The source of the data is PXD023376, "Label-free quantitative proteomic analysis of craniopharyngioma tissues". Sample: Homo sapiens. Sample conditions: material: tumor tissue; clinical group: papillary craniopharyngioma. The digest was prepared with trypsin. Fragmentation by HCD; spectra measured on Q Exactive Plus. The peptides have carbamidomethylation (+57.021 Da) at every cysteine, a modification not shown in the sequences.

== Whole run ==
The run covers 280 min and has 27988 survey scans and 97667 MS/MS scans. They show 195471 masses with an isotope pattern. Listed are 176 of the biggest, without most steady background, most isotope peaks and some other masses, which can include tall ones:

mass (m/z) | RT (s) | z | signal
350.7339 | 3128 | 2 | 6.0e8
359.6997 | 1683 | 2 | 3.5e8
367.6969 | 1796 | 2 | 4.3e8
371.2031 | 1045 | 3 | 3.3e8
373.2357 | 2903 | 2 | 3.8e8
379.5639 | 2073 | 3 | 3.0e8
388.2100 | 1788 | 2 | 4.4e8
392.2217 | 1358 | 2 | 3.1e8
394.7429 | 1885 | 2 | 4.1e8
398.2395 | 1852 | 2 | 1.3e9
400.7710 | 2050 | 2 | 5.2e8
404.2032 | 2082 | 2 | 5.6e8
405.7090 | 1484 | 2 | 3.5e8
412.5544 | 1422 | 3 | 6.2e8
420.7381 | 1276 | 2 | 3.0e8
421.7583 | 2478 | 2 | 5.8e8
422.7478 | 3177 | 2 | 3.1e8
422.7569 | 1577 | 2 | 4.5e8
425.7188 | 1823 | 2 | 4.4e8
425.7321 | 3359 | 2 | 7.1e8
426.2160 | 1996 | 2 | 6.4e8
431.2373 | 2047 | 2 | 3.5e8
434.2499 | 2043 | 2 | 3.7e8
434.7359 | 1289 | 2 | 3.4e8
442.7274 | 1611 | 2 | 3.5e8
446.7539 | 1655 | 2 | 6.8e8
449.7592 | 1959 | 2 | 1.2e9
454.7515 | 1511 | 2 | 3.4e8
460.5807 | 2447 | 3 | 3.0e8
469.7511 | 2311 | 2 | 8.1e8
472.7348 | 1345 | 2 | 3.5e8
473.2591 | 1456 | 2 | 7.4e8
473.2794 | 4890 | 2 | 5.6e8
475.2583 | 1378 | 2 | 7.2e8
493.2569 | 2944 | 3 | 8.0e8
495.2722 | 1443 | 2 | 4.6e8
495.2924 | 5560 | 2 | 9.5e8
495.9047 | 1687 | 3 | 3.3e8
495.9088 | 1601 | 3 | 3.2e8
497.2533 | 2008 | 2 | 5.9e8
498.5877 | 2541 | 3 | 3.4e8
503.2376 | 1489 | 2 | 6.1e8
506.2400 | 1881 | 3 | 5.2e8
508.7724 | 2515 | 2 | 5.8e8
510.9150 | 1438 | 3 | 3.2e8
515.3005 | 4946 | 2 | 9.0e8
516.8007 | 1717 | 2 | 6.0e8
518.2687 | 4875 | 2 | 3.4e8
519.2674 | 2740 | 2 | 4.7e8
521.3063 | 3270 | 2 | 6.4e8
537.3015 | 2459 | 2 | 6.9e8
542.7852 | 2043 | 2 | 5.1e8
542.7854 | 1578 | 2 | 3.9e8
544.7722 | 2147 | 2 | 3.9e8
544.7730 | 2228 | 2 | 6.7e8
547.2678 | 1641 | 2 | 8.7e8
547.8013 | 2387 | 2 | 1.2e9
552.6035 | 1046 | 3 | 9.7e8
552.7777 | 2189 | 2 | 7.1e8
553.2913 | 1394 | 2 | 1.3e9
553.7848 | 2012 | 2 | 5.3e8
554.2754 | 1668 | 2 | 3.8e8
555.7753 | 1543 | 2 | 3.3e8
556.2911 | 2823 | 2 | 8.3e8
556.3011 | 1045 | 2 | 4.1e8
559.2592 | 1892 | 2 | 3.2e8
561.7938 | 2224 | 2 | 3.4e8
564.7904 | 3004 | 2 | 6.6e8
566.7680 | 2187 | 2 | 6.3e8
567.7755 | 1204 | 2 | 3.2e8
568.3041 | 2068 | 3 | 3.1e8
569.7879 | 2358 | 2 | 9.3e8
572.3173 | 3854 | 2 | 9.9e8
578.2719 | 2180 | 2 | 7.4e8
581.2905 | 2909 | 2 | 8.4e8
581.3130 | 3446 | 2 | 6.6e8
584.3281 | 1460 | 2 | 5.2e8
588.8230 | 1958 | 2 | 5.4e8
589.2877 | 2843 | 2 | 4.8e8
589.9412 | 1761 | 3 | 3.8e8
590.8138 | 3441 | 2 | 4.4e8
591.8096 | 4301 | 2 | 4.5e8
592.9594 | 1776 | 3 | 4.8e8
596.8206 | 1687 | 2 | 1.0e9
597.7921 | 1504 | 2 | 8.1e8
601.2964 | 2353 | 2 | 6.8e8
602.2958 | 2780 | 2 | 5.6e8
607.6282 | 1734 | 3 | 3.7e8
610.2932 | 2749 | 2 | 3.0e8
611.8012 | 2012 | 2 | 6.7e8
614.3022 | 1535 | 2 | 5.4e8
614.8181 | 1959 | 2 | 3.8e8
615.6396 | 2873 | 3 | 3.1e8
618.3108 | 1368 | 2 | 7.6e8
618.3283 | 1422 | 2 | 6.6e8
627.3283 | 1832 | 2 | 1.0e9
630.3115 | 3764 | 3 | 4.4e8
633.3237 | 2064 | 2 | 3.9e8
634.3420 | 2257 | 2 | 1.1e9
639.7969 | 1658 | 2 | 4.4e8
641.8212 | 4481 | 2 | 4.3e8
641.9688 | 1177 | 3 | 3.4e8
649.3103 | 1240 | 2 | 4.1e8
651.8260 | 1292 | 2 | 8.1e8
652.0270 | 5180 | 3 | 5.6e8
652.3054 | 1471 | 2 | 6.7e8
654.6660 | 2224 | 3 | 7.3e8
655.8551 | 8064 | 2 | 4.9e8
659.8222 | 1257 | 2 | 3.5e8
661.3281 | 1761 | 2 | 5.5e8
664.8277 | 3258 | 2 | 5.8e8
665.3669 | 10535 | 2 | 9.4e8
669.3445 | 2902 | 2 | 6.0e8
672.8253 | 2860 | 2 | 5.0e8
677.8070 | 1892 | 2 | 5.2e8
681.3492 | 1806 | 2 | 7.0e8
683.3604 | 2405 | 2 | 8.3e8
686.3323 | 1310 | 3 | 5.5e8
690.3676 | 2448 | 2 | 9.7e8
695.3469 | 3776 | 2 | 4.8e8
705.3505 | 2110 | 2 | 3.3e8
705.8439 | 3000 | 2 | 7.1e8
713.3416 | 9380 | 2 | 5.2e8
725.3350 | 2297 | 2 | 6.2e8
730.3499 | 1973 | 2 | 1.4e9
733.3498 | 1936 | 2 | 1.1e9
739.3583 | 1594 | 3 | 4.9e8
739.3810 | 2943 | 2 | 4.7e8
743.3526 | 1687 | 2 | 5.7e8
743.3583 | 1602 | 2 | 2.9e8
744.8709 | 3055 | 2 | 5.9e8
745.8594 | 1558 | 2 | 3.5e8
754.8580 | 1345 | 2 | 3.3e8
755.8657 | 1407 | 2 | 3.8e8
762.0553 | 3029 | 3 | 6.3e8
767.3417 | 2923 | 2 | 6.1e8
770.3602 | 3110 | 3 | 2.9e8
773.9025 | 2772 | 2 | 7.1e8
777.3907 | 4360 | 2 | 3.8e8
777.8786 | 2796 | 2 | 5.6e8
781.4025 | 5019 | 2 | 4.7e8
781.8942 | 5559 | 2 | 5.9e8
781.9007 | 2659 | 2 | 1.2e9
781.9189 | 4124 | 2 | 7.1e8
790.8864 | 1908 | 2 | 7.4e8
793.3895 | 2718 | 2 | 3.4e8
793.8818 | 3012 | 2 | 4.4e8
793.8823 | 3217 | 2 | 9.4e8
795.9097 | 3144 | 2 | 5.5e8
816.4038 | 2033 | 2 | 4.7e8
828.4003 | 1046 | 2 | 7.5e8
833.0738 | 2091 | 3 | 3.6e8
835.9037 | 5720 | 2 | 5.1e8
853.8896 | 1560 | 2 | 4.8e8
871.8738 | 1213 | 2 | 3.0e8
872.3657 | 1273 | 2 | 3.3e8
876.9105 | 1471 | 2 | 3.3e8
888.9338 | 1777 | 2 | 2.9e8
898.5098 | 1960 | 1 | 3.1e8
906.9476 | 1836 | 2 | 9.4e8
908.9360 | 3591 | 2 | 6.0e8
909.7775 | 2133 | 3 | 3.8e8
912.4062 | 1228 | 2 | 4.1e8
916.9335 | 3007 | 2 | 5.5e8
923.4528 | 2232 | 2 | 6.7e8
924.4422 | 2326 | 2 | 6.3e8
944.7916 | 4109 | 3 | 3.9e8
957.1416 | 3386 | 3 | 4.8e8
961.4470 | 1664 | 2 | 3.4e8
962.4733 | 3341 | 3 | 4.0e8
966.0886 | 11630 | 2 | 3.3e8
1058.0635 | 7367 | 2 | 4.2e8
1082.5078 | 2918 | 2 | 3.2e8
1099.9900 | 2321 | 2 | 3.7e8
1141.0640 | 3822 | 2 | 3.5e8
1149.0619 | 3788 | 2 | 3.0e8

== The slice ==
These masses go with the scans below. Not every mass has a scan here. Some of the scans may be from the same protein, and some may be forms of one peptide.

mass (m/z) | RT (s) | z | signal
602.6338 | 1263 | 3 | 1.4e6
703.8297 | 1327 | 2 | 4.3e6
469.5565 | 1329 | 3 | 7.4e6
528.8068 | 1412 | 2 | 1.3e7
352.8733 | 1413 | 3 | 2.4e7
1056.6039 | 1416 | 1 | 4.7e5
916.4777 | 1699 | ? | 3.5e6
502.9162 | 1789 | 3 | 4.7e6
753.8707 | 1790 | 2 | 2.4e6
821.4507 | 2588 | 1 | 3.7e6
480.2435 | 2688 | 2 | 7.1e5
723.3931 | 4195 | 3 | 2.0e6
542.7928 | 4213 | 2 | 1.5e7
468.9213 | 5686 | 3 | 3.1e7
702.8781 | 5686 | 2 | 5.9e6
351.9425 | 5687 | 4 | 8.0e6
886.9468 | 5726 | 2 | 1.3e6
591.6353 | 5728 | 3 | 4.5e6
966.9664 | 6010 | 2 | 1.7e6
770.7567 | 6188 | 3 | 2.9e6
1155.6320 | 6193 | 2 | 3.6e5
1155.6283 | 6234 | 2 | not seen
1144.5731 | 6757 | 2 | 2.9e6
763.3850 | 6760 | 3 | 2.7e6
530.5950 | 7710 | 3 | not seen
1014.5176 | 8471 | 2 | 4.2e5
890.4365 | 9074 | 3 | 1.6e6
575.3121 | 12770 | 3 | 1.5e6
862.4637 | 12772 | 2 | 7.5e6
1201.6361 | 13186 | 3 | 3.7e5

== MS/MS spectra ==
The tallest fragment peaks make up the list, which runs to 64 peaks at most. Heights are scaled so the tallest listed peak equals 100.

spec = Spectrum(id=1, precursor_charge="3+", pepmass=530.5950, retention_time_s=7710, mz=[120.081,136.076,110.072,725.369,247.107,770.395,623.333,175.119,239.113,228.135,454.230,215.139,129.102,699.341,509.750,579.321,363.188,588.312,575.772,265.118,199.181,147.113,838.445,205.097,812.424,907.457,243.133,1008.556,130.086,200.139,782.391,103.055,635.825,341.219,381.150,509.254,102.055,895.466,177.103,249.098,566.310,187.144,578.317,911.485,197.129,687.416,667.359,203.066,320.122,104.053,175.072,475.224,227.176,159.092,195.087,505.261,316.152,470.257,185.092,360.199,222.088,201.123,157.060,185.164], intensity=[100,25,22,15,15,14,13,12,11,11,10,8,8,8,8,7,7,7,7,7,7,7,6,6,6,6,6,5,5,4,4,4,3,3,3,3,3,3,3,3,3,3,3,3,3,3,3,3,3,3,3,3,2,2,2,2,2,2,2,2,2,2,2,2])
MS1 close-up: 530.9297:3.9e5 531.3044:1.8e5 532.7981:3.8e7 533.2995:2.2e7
Peak labels:
immonium H 110.072
immonium F 120.081
y1 175.119
a2 177.103
internal LI-CO 199.181
b2 205.097
internal LI 227.176
b3 320.122
y3 360.199
y6^2 363.188
y4 475.224
y10^2 578.317
y5 588.312
y11^2 635.825
y6 725.369
y7 838.445
Suggested sequence: FGDDGFLIHLDNAR, high

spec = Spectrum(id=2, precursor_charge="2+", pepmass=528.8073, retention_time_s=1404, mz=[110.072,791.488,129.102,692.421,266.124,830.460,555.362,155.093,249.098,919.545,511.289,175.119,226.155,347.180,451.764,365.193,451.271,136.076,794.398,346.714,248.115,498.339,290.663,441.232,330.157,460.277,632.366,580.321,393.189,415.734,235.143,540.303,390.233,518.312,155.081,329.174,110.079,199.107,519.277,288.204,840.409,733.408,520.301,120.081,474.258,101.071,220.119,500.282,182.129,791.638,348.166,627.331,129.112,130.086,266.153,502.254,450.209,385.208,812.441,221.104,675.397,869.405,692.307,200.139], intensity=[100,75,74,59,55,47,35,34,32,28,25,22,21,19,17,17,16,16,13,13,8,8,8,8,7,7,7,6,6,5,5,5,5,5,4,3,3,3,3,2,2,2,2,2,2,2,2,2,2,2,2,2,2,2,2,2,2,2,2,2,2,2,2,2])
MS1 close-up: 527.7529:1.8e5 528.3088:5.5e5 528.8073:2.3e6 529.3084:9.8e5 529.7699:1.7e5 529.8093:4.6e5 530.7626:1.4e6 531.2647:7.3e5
Peak labels:
immonium Q 101.071
immonium H 110.072
immonium R 129.112
internal GP 155.081
y1 175.119
b2-H2O 248.115
b2-NH3 249.098
b2 266.124
y2 288.204
y6^2 346.714
b3-H2O 347.180
b3-NH3 348.166
b3 365.193
b7^2 385.208
y8-NH3^2 451.764
y8^2 460.277
a4 474.258
y4 498.339
b4 502.254
y5 555.362
y6-NH3 675.397
y6 692.421
y7 791.488
y8 919.545
Suggested sequence: HQVHGPLLR, high

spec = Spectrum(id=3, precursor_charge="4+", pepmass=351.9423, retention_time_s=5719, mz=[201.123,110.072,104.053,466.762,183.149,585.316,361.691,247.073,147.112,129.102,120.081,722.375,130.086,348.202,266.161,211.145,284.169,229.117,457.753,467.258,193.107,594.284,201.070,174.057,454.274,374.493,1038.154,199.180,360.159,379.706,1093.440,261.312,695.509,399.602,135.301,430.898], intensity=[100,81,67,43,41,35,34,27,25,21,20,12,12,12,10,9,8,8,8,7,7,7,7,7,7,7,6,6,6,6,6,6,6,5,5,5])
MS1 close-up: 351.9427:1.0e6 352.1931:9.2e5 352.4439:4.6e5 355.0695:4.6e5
Peak labels:
immonium M 104.053
immonium H 110.072
y1-H2O 129.102
y1-NH3 130.086
y1 147.112
internal LP-CO 183.149
internal DL-CO 201.123
internal LP 211.145
internal DL 229.117
b2 247.073
y2-H2O 266.161
y2 284.169
internal PLH 348.202
b3 360.159
y6^2 361.691
y4 454.274
y8^2 466.762
y5 585.316
y6 722.375
Suggested sequence: MDLLPLHMGLHK, high

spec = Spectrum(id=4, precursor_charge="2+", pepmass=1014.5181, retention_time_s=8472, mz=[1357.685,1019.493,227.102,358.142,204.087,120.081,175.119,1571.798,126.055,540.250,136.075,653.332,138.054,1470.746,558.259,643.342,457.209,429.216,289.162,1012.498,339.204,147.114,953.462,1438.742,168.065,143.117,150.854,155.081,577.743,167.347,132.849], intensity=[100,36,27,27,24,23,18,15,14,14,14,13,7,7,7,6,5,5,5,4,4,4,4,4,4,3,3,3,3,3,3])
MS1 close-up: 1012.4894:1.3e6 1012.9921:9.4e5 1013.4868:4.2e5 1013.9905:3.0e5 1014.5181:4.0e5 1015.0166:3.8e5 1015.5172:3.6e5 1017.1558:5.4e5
Peak labels:
y1 175.119
b2 227.102
internal PLQ 339.204
b3 358.142
a4 429.216
b4 457.209
b5-H2O 540.250
b5 558.259
b6-H2O 653.332
y10 1019.493
y13 1357.685
Suggested sequence: PEMVTLPLQPSSTMGQVGR, fairly high

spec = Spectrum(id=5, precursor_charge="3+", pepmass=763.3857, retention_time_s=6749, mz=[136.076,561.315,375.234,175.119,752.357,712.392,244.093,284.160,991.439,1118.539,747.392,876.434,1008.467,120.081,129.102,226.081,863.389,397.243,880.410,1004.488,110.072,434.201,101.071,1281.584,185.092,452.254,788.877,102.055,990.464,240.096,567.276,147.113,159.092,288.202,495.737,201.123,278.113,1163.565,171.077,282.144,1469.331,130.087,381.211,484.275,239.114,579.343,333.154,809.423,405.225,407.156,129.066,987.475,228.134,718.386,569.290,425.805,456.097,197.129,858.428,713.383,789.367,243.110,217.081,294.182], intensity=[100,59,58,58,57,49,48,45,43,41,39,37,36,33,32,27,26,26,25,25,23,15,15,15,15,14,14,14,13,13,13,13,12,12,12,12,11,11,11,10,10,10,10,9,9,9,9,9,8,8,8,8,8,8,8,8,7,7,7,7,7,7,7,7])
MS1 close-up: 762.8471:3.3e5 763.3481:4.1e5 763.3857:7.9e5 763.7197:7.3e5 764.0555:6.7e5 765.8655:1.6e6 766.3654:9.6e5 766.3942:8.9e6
Peak labels:
immonium Q 101.071
immonium F 120.081
y1-H2O 129.102
y1-NH3 130.087
y1 147.113
b2 185.092
internal PPS 282.144
b3 284.160
y2 294.182
y3 381.211
b4 397.243
y4 452.254
b5 484.275
y9-H2O^2 495.737
y5 567.276
internal PPSSTV 569.290
b6-H2O 579.343
b7 712.392
y7 752.357
y15^2 788.877
y8-NH3 863.389
y8 880.410
y9-H2O 990.464
y9-NH3 991.439
y9 1008.467
Suggested sequence: SPVISIDPPSSTVQQGQDASFK, high

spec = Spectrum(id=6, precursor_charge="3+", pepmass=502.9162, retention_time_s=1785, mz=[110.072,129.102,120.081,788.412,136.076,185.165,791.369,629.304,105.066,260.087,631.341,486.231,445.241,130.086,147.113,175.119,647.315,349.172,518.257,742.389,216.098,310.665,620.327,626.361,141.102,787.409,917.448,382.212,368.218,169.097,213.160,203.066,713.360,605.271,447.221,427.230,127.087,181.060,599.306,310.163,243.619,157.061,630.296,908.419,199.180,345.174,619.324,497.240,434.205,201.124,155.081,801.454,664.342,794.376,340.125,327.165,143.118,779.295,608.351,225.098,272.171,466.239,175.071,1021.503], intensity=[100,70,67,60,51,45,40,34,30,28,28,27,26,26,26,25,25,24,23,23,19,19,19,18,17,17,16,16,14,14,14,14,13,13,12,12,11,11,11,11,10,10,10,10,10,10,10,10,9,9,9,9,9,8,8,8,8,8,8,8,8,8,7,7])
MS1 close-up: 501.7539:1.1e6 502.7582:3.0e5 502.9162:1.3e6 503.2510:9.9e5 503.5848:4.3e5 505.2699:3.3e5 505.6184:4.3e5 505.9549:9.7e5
Peak labels:
immonium H 110.072
immonium F 120.081
y1-H2O 129.102
y1-NH3 130.086
immonium Y 136.076
y1 147.113
b2-NH3 169.097
y4^2 243.619
internal HSD 340.125
y3 349.172
b5 427.230
y4 486.231
p-NH3^3 497.240
a7 619.324
b7-H2O 629.304
b7 647.315
y6 713.360
b8 794.376
b9 908.419
y8 917.448
b10 1021.503
Suggested sequence: KGPSGYGFNLHSDK, high

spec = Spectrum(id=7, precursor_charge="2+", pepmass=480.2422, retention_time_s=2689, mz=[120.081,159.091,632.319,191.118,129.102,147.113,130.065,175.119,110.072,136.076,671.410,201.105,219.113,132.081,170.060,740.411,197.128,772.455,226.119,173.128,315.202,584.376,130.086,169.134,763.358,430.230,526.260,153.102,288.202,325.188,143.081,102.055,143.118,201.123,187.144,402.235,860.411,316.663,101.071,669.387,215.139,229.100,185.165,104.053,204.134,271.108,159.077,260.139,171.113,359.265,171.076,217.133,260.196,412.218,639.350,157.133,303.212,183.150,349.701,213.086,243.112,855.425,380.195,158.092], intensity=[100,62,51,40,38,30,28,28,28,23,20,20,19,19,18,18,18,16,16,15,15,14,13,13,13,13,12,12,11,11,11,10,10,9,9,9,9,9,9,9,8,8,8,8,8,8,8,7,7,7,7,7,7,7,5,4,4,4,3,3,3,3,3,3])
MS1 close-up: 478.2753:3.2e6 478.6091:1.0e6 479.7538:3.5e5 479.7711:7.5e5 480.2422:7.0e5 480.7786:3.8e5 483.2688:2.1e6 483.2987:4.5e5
Peak labels:
immonium M 104.053
y1-NH3 158.092
a2 169.134
y1 175.119
b2 197.128
y2 288.202
y5^2 316.663
y5 632.319
y6 763.358
y7 860.411
Suggested sequence: VPMPSCLR, high

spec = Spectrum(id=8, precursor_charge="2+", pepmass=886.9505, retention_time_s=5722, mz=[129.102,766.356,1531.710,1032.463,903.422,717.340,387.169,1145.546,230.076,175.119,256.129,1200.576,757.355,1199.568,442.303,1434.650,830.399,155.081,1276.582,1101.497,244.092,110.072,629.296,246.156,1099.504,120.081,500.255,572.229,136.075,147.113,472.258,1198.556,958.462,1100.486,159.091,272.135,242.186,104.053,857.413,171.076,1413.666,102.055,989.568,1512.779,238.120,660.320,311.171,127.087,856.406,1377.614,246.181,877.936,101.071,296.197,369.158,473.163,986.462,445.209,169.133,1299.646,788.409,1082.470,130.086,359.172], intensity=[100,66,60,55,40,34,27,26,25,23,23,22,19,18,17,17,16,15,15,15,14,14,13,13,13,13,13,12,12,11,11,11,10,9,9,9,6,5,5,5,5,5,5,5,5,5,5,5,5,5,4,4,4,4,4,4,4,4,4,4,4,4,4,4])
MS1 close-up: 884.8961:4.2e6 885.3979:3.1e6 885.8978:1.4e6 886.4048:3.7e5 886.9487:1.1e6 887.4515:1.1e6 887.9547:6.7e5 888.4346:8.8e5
Peak labels:
immonium E 102.055
immonium M 104.053
internal PG-CO 127.087
internal PG 155.081
immonium W 159.091
y1 175.119
internal PGT-H2O 238.120
b2 242.186
y2 246.156
internal PGT 256.129
internal PGTM 387.169
internal PGTMI 500.255
internal PGTMIE 629.296
y5 660.320
y6 717.340
y13-H2O^2 757.355
y13^2 766.356
y14^2 830.399
p-H2O^2 877.936
y7 903.422
y8 1032.463
y9 1145.546
y10 1276.582
y12 1434.650
y13 1531.710
Suggested sequence: LKPGTMIEWGNNWAR, high

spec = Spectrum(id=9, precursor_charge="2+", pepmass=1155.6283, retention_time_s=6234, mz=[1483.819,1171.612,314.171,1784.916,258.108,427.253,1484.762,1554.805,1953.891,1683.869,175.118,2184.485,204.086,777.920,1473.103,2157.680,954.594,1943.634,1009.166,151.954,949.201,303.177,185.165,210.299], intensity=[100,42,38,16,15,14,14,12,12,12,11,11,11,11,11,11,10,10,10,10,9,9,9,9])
Peak labels:
y1 175.118
internal EQ 258.108
y2 303.177
b3 314.171
b4 427.253
y14^2 777.920
y10 1171.612
y13 1483.819
y15 1683.869
y16 1784.916
Suggested sequence: AELLVTEAPSKPITVTVEEQR, fairly high

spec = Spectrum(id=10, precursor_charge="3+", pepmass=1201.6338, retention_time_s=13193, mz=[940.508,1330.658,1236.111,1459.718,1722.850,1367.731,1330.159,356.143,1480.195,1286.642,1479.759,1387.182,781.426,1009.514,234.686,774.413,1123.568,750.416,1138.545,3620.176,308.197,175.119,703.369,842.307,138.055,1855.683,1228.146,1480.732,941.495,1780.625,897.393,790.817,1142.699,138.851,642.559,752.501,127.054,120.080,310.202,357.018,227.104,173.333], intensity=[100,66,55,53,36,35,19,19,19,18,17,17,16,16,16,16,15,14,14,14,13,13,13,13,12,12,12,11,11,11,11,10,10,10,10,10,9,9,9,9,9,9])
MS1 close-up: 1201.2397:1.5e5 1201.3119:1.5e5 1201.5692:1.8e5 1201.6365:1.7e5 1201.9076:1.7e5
Peak labels:
immonium F 120.080
y1 175.119
internal PPL 308.197
internal PEE 356.143
y6 703.369
y7 774.413
b7 781.426
y18^2 940.508
b12 1367.731
y14 1459.718
y27^2 1479.759
Suggested sequence: LQALFAHPLYNVPEEPPLLGAEDSLLASQEALR isolated at M+1, fairly high

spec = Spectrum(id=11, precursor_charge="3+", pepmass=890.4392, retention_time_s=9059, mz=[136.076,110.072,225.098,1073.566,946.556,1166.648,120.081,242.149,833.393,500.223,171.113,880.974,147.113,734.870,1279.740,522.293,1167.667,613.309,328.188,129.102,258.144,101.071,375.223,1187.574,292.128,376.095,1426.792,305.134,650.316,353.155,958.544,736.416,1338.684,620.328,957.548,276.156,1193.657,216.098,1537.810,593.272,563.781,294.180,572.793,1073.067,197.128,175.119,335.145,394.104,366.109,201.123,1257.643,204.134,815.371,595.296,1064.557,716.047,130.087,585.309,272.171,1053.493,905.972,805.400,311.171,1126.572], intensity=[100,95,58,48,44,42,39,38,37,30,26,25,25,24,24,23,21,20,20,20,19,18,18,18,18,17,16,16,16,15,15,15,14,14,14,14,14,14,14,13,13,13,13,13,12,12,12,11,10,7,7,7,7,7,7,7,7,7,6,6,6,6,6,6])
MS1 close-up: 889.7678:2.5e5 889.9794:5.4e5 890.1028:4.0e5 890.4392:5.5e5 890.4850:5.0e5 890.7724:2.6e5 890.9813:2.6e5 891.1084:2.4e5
Peak labels:
immonium Q 101.071
immonium H 110.072
immonium F 120.081
y1-H2O 129.102
y1-NH3 130.087
immonium Y 136.076
y1 147.113
b2 171.113
y2 204.134
internal SGA 216.098
b3 242.149
internal LSG 258.144
internal YGA 292.128
y6 650.316
y10 1053.493
Suggested sequence: LGALSGAAALGFASYGAHGAQFPDAYGK isolated at M+1, very low

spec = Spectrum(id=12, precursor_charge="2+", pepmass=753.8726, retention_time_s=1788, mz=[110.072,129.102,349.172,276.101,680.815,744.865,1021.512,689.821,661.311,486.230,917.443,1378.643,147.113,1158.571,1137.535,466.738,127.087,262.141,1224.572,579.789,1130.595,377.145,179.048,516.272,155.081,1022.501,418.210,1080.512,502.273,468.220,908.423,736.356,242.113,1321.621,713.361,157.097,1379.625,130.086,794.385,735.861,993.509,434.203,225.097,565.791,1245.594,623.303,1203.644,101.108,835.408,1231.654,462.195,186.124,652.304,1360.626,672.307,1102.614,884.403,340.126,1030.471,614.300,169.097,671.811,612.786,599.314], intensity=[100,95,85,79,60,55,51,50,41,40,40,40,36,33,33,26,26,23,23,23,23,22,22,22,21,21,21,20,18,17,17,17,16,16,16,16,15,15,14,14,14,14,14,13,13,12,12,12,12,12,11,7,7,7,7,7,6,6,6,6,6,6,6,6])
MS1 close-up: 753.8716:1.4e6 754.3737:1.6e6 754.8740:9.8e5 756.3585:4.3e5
Same neutral mass as scan 6, in a different charge state and at about the same time. Shared peaks include that scan's b8, b9, b10, y1, y3, y4, y6 and y8.
Peak labels:
a1 101.108
immonium H 110.072
internal GP-CO 127.087
y1-H2O 129.102
y1-NH3 130.086
y1 147.113
internal GP 155.081
b2-NH3 169.097
b2 186.124
internal HS 225.097
internal GPS 242.113
y2 262.141
internal HSD 340.126
y3 349.172
internal PSGYG 462.195
y4-H2O 468.220
y4 486.230
b11^2 579.789
y5 599.314
y11^2 612.786
b12-H2O^2 614.300
b12^2 623.303
y12-H2O^2 652.304
y12^2 661.311
b13-H2O^2 671.811
b13-NH3^2 672.307
b13^2 680.815
y13^2 689.821
y6 713.361
p-H2O^2 744.865
b8 794.385
b9 908.423
y8 917.443
a10 993.509
b10 1021.512
y9 1080.512
y10 1137.535
b11 1158.571
y11 1224.572
b12 1245.594
y12 1321.621
b13 1360.626
y13 1378.643
Suggested sequence: KGPSGYGFNLHSDK, high

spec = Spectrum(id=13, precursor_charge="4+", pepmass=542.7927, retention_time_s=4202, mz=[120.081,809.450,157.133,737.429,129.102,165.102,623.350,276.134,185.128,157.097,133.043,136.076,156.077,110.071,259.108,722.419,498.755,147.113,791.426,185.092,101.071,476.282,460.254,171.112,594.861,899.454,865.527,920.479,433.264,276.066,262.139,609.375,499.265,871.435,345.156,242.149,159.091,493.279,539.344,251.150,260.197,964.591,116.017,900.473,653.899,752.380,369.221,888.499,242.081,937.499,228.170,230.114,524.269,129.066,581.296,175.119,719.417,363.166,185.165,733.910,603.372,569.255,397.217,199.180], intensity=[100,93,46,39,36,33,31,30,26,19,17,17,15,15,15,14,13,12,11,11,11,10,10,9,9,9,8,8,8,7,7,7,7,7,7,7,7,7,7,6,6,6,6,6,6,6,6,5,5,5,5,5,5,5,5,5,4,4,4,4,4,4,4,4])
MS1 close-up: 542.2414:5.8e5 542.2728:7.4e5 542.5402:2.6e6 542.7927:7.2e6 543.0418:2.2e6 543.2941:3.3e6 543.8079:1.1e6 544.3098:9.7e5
Peak labels:
immonium Q 101.071
immonium H 110.071
y1-H2O 129.102
immonium C(cam) 133.043
y1 147.113
a2 157.133
b2 185.128
internal LGA 242.149
y2 260.197
y7^2 369.221
y8^2 433.264
y10^2 539.344
y15^3 581.296
y11-NH3^2 594.861
y11^2 603.372
y6-NH3 623.350
y12^2 653.899
y7-H2O 719.417
y13^2 733.910
y7 737.429
y14^2 791.426
y8 865.527
y15^2 871.435
y9 964.591
Suggested sequence: ALLGACDCTQIVKPSGVHLK isolated at M+1, high

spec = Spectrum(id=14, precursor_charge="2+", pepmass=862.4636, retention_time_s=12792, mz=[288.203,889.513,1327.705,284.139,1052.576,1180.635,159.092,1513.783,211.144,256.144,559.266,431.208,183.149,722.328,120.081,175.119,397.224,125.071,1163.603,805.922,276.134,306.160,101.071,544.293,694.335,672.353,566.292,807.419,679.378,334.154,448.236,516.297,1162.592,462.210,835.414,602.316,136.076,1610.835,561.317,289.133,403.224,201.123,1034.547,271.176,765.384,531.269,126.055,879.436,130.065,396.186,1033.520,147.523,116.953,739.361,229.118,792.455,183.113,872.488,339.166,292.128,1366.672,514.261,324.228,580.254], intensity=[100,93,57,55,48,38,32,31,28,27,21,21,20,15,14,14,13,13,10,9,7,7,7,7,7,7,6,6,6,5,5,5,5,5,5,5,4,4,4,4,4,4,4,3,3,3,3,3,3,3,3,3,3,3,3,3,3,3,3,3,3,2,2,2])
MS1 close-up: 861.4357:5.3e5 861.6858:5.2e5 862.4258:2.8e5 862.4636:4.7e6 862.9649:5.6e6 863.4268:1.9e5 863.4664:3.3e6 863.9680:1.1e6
Peak labels:
immonium Q 101.071
immonium F 120.081
immonium Y 136.076
immonium W 159.092
y1 175.119
a2 183.149
internal DI-CO 201.123
b2 211.144
internal DI 229.118
internal PW-CO 256.144
y2-NH3 271.176
internal FQ 276.134
internal PW 284.139
y2 288.203
internal QY 292.128
internal WF-CO 306.160
internal PII 324.228
internal WF 334.154
b3 397.224
internal PWF 431.208
internal WFQ 462.210
a4 516.297
b4 544.293
internal PWFQ 559.266
y4 566.292
internal PIIYD 602.316
b5 672.353
y5 679.378
internal PWFQY 722.328
y6 792.455
y12^2 805.922
a6 807.419
b6 835.414
y7-NH3 872.488
y7 889.513
y8 1052.576
y9-NH3 1163.603
y9 1180.635
y10 1327.705
y11 1513.783
y12 1610.835
Suggested sequence: IPWFQYPIIYDIR, high

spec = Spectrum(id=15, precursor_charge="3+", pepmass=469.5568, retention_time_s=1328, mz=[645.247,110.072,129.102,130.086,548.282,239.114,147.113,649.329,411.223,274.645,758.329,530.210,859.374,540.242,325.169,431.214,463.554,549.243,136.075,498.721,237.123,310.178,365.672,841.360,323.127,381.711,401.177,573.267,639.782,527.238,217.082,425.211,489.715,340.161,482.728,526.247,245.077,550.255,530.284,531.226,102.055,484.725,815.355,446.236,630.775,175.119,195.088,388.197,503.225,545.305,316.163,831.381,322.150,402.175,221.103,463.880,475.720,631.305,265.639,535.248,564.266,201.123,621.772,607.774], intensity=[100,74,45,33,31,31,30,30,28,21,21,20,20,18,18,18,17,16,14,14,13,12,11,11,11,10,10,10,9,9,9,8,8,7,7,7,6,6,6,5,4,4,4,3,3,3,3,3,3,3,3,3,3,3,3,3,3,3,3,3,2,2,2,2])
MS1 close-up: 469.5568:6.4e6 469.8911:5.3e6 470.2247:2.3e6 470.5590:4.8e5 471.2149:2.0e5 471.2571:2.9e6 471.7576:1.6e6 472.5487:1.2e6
Peak labels:
immonium E 102.055
immonium H 110.072
y1-H2O 129.102
y1-NH3 130.086
immonium Y 136.075
y1 147.113
a2 217.082
internal TH-H2O 221.103
internal TH 239.114
b2 245.077
y4-H2O^2 265.639
y4^2 274.645
y2 310.178
y5-H2O^2 316.163
internal THT-H2O 322.150
b5^2 323.127
y5^2 325.169
internal THT 340.161
y6^2 381.711
y9^3 388.197
b3 401.177
internal HTY 402.175
y3 411.223
y10^3 431.214
p-H2O^3 463.554
p-NH3^3 463.880
b8-H2O^2 489.715
b8^2 498.721
internal THTY 503.225
b9-H2O^2 540.242
y4 548.282
b9^2 549.243
b10-H2O^2 621.772
b10^2 630.775
b5 645.247
y5 649.329
b6 758.329
a7 831.381
b7-H2O 841.360
b7 859.374
Suggested sequence: DEREDITHTYK, high

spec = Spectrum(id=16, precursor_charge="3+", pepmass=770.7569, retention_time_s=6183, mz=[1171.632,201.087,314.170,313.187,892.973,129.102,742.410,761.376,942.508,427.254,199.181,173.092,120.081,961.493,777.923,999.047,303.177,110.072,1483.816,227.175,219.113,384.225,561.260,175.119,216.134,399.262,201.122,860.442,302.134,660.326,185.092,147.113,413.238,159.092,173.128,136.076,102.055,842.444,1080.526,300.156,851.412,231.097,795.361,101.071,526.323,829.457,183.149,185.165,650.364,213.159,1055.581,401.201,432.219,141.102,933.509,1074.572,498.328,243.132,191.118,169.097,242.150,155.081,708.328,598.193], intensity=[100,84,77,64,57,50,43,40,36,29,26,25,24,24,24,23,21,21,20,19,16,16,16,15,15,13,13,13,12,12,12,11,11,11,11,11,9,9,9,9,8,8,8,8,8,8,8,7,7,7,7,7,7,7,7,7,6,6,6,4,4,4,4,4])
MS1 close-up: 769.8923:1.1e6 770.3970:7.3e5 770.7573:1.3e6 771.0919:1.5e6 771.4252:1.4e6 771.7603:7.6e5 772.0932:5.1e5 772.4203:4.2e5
The same neutral mass as scan 9, in a different charge state. Shared peaks include that scan's b3, b4, y1, y2, y10, y13 and y14^2.
Peak labels:
immonium Q 101.071
immonium E 102.055
internal AP-CO 141.102
internal AP 169.097
a2 173.092
internal VT-CO 173.128
y1 175.119
internal PS 185.092
internal LV-CO 185.165
internal LL-CO 199.181
b2 201.087
internal VT 201.122
internal LV 213.159
internal SK 216.134
internal LL 227.175
internal TE 231.097
internal EL 243.132
internal TEA 302.134
y2 303.177
internal PSK 313.187
b3 314.170
internal APSK 384.225
a4 399.262
internal VTEA 401.201
b4 427.254
y3 432.219
a5 498.328
b5 526.323
y4 561.260
y11^2 650.364
y5 660.326
y13^2 742.410
y6 761.376
y14^2 777.923
y15^2 842.444
y7 860.442
y16^2 892.973
y17-H2O^2 933.509
y17^2 942.508
y8 961.493
y18^2 999.047
y19^2 1055.581
y9 1074.572
y10 1171.632
y13 1483.816
Suggested sequence: AELLVTEAPSKPITVTVEEQR, high

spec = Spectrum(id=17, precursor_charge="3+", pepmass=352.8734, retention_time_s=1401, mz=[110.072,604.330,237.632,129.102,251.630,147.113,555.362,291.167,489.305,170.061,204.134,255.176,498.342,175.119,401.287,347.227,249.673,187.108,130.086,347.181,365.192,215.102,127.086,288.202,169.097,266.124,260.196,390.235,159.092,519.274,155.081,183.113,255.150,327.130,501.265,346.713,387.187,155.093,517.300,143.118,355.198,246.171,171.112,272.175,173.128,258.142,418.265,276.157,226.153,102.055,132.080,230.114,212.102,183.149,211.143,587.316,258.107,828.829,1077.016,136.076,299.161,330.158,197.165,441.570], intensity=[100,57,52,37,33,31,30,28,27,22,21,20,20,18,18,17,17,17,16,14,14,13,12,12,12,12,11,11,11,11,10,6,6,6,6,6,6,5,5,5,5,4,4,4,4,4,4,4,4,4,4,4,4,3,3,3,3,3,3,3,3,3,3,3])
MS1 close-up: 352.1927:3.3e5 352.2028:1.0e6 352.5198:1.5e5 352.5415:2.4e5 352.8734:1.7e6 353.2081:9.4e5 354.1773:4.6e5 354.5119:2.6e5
The same neutral mass as scan 2, at another charge and at about the same time. Shared peaks include scan 2's b2, b3, y1, y2, y4, y5 and y6^2.
Peak labels:
immonium H 110.072
y1 175.119
y4^2 249.673
b4^2 251.630
b2 266.124
y2 288.202
y6^2 346.713
b3-H2O 347.181
b3 365.192
y3 401.287
y4 498.342
y5 555.362
Suggested sequence: HQVHGPLLR, high
Looks chimeric with: VDAASLK [z=2] - y1 147.113, b2 215.102, y2 260.196, y3 347.227, y4 418.265, y5 489.305, y6 604.330

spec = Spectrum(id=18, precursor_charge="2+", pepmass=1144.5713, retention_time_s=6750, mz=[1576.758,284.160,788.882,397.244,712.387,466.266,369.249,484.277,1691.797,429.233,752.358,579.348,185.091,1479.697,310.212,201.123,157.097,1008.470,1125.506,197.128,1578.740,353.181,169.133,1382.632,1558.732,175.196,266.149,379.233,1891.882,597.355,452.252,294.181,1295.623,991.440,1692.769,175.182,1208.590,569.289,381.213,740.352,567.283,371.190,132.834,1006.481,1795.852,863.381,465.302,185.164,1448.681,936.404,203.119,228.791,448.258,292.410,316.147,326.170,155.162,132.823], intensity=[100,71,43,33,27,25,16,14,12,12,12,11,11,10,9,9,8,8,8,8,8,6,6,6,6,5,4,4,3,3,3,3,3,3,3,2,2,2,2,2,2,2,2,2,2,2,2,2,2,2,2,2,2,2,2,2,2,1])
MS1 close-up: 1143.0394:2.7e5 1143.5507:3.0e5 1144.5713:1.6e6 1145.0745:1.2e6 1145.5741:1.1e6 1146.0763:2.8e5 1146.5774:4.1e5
Same neutral mass as scan 5, at another charge and at about the same time. The peaks in common include that scan's b7, y2, y3, y4, y5, y7, y9 and y15^2.
Peak labels:
a2 157.097
internal PV-CO 169.133
b2 185.091
internal PV 197.128
internal IS 201.123
b3-H2O 266.149
b3 284.160
y2 294.181
internal PVI 310.212
internal SID 316.147
internal IDP 326.170
a4 369.249
b4-H2O 379.233
y3 381.213
b4 397.244
internal ISID 429.233
y4 452.252
b5-H2O 466.266
b5 484.277
y5 567.283
internal PPSSTV 569.289
b6-H2O 579.348
b6 597.355
b7 712.387
y14^2 740.352
y7 752.358
y15^2 788.882
y8-NH3 863.381
y9-NH3 991.440
y9 1008.470
y11 1208.590
y12 1295.623
y14 1479.697
y15-H2O 1558.732
y15 1576.758
y16 1691.797
y18 1891.882
Suggested sequence: SPVISIDPPSSTVQQGQDASFK, high

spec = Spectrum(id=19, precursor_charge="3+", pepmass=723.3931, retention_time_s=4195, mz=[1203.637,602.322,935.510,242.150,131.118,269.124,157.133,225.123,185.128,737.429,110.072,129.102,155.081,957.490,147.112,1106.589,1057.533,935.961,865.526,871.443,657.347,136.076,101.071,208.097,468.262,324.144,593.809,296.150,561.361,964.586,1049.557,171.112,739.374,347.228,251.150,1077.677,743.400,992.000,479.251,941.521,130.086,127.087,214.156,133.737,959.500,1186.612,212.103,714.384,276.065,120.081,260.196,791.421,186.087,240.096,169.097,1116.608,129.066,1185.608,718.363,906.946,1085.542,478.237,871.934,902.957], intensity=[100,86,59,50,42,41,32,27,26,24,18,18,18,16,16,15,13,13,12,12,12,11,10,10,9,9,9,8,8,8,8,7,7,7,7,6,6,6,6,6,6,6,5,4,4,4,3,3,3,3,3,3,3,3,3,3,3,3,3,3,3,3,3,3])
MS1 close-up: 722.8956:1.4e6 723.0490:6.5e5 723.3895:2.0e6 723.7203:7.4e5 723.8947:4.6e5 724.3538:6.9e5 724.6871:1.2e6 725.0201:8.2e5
Peak labels:
immonium Q 101.071
immonium H 110.072
y1-H2O 129.102
y1-NH3 130.086
y1 147.112
a2 157.133
b2 185.128
y2 260.196
y7 737.429
y14^2 791.421
y8 865.526
y15^2 871.443
y16^2 906.946
y9 964.586
y18^2 992.000
y10 1077.677
Suggested sequence: ALLGACDCTQIVKPSGVHLK isolated at M+1, fairly high

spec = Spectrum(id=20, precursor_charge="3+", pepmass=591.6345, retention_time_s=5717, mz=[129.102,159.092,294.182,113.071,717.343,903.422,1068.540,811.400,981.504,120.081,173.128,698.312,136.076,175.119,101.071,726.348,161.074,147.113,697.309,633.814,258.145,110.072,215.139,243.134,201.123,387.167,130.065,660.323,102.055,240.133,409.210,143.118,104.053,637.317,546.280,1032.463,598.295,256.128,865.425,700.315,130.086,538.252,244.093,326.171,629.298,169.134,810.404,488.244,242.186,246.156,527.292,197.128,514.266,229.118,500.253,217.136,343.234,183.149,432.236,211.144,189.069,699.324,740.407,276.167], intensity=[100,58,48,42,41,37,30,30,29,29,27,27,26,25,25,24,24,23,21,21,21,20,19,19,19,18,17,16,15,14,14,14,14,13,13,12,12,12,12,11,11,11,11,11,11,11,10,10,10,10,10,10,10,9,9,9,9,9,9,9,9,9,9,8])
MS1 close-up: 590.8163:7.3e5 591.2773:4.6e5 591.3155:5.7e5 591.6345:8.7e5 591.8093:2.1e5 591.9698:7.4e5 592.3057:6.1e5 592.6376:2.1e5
Same neutral mass as scan 8, in a different charge state and at about the same time. Recurring here: scan 8's b2, y1, y2, y5, y6, y7 and y8.
Peak labels:
immonium E 102.055
immonium M 104.053
immonium W 159.092
y1 175.119
b2 242.186
y2 246.156
internal PGT 256.128
internal PGTM 387.167
y3 432.236
internal PGTMI 500.253
y4 546.280
internal PGTMIE 629.298
y5 660.323
y6-NH3 700.315
y6 717.343
y7 903.422
y8 1032.463
Suggested sequence: LKPGTMIEWGNNWAR, high

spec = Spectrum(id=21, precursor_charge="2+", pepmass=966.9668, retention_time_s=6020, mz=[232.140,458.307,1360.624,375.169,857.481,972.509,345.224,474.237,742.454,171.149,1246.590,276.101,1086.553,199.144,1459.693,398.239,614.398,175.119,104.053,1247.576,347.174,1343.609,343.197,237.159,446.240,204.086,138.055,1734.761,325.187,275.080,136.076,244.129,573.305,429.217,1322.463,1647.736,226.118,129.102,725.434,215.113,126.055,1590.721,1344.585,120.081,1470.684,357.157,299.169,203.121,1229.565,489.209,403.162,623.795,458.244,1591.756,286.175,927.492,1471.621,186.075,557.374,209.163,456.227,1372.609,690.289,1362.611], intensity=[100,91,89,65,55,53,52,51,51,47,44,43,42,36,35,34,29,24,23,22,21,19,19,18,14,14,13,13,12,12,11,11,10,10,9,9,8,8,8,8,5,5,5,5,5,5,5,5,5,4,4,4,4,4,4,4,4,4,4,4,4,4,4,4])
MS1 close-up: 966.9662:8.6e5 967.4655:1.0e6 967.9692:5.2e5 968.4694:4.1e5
Peak labels:
immonium M 104.053
a2 171.149
y1 175.119
b2 199.144
y2-NH3 215.113
internal VSG-H2O 226.118
y2 232.140
internal VSG 244.129
internal NC 275.080
internal SGM 276.101
b3 286.175
b4-H2O 325.187
b4 343.197
y3 345.224
internal VSGM 375.169
internal QGVL 398.239
a5 446.240
b5-H2O 456.227
y4 458.307
b5 474.237
y5 557.374
b6 573.305
y6 614.398
y11^2 623.795
y7-NH3 725.434
y7 742.454
y8 857.481
y9 972.509
y10 1086.553
y11-NH3 1229.565
y11 1246.590
y12-NH3 1343.609
y12 1360.624
y13 1459.693
y14 1590.721
Suggested sequence: VVSGMVNCNDDQGVLLGR, high

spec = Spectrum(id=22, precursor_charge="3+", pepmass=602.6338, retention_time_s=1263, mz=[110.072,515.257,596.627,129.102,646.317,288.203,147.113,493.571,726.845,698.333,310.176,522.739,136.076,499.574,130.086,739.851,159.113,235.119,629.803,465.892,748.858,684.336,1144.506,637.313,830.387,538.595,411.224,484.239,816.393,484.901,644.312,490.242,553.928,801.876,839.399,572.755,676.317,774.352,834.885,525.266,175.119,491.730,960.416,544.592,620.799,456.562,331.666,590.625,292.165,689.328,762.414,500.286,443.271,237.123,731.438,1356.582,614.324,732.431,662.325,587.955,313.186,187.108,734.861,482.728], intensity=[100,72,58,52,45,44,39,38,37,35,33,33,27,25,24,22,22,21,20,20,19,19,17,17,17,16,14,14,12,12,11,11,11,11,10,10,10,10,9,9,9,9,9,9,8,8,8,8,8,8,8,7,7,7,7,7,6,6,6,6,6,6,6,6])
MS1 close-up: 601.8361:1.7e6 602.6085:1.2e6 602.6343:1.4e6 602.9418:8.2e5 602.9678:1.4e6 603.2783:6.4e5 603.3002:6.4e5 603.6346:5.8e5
Compared with scan 15, this peptide measures about 399.23 Da heavier. Recurring here: scan 15's y1, y2 and y3. Shifted by that mass, divided by the ion's charge: that scan's b5^2 to 522.739 (b9^2 here), b8^2 to 698.333 (b12^2 here), b9^2 to 748.858 (b13^2 here), b10^2 to 830.387 (b14^2 here).
Peak labels:
immonium H 110.072
y1-H2O 129.102
y1-NH3 130.086
immonium Y 136.076
y1 147.113
a2 159.113
b2 187.108
y2-H2O 292.165
y2 310.176
y3 411.224
b5 515.257
b9^2 522.739
p-H2O^3 596.627
b11-H2O^2 620.799
b11^2 629.803
y10-H2O^2 637.313
y10^2 646.317
b12-H2O^2 689.328
b12^2 698.333
b13-H2O^2 739.851
b13^2 748.858
y6 762.414
y13-NH3^2 801.876
b14^2 830.387
Suggested sequence: SVGRDEREDITHTYK, high
Looks chimeric with: HPSKPDPSGECNPDLR [z=3] - y1 175.119, b2 235.119, y2 288.203, y4 500.286, y5 614.324, b6 662.325, y6 774.352, y8 960.416, y10 1144.506, y12 1356.582

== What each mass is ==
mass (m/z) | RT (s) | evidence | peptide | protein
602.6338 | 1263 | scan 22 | SVGRDEREDITHTYK | TGM2
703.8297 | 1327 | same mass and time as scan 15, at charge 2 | DEREDITHTYK | TGM2
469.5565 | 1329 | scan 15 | DEREDITHTYK | TGM2
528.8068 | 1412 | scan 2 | HQVHGPLLR | HSPG2
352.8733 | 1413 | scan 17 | HQVHGPLLR | HSPG2
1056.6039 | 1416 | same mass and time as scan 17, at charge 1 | HQVHGPLLR | HSPG2
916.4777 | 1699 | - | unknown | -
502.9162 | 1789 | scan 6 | KGPSGYGFNLHSDK | NHERF1
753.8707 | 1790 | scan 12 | KGPSGYGFNLHSDK | NHERF1
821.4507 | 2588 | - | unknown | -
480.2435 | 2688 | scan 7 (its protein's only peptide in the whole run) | VPMPSCLR | CSPG4 (rests on one peptide)
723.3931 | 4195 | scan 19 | ALLGACDCTQIVKPSGVHLK isolated at M+1 | FAM20A
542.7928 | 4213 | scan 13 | ALLGACDCTQIVKPSGVHLK isolated at M+1 | FAM20A
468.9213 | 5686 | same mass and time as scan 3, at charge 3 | MDLLPLHMGLHK | TGM2
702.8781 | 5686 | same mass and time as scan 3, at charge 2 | MDLLPLHMGLHK | TGM2
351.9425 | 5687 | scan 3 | MDLLPLHMGLHK | TGM2
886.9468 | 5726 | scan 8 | LKPGTMIEWGNNWAR | NIPSNAP1
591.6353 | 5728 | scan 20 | LKPGTMIEWGNNWAR | NIPSNAP1
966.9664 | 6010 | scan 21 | VVSGMVNCNDDQGVLLGR | TGM2
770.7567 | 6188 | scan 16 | AELLVTEAPSKPITVTVEEQR | HSPG2
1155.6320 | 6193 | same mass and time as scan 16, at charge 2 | AELLVTEAPSKPITVTVEEQR | HSPG2
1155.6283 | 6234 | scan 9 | AELLVTEAPSKPITVTVEEQR | HSPG2
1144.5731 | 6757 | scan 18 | SPVISIDPPSSTVQQGQDASFK | HSPG2
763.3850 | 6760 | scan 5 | SPVISIDPPSSTVQQGQDASFK | HSPG2
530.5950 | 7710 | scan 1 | FGDDGFLIHLDNAR | FAM20A
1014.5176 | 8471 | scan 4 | PEMVTLPLQPSSTMGQVGR | BAK1
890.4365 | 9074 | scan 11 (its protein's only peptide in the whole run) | LGALSGAAALGFASYGAHGAQFPDAYGK isolated at M+1 (only a guess) | TMEM256, if the peptide is right (rests on one peptide)
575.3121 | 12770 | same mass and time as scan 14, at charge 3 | IPWFQYPIIYDIR | PHB2
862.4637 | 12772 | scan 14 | IPWFQYPIIYDIR | PHB2
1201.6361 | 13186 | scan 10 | LQALFAHPLYNVPEEPPLLGAEDSLLASQEALR isolated at M+1 | FAM20A

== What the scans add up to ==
- Scans 1, 10, 13 and 19: 3 peptides of Pseudokinase FAM20A (FAM20A, Q96MK3). These scans cover residues 92-124, 204-223 and 420-433 of its 541 residues.
- Scans 2, 5, 9, 16, 17 and 18: 3 peptides of Basement membrane-specific heparan sulfate proteoglycan core protein (HSPG2, P98160). These scans cover residues 1759-1779, 2871-2879 and 3021-3042 of its 4391 residues.
- Scans 3, 15, 21 and 22: 4 peptides of Protein-glutamine gamma-glutamyltransferase 2 (TGM2, P21980). These scans cover residues 223-240, 430-444 and 652-663 of its 687 residues.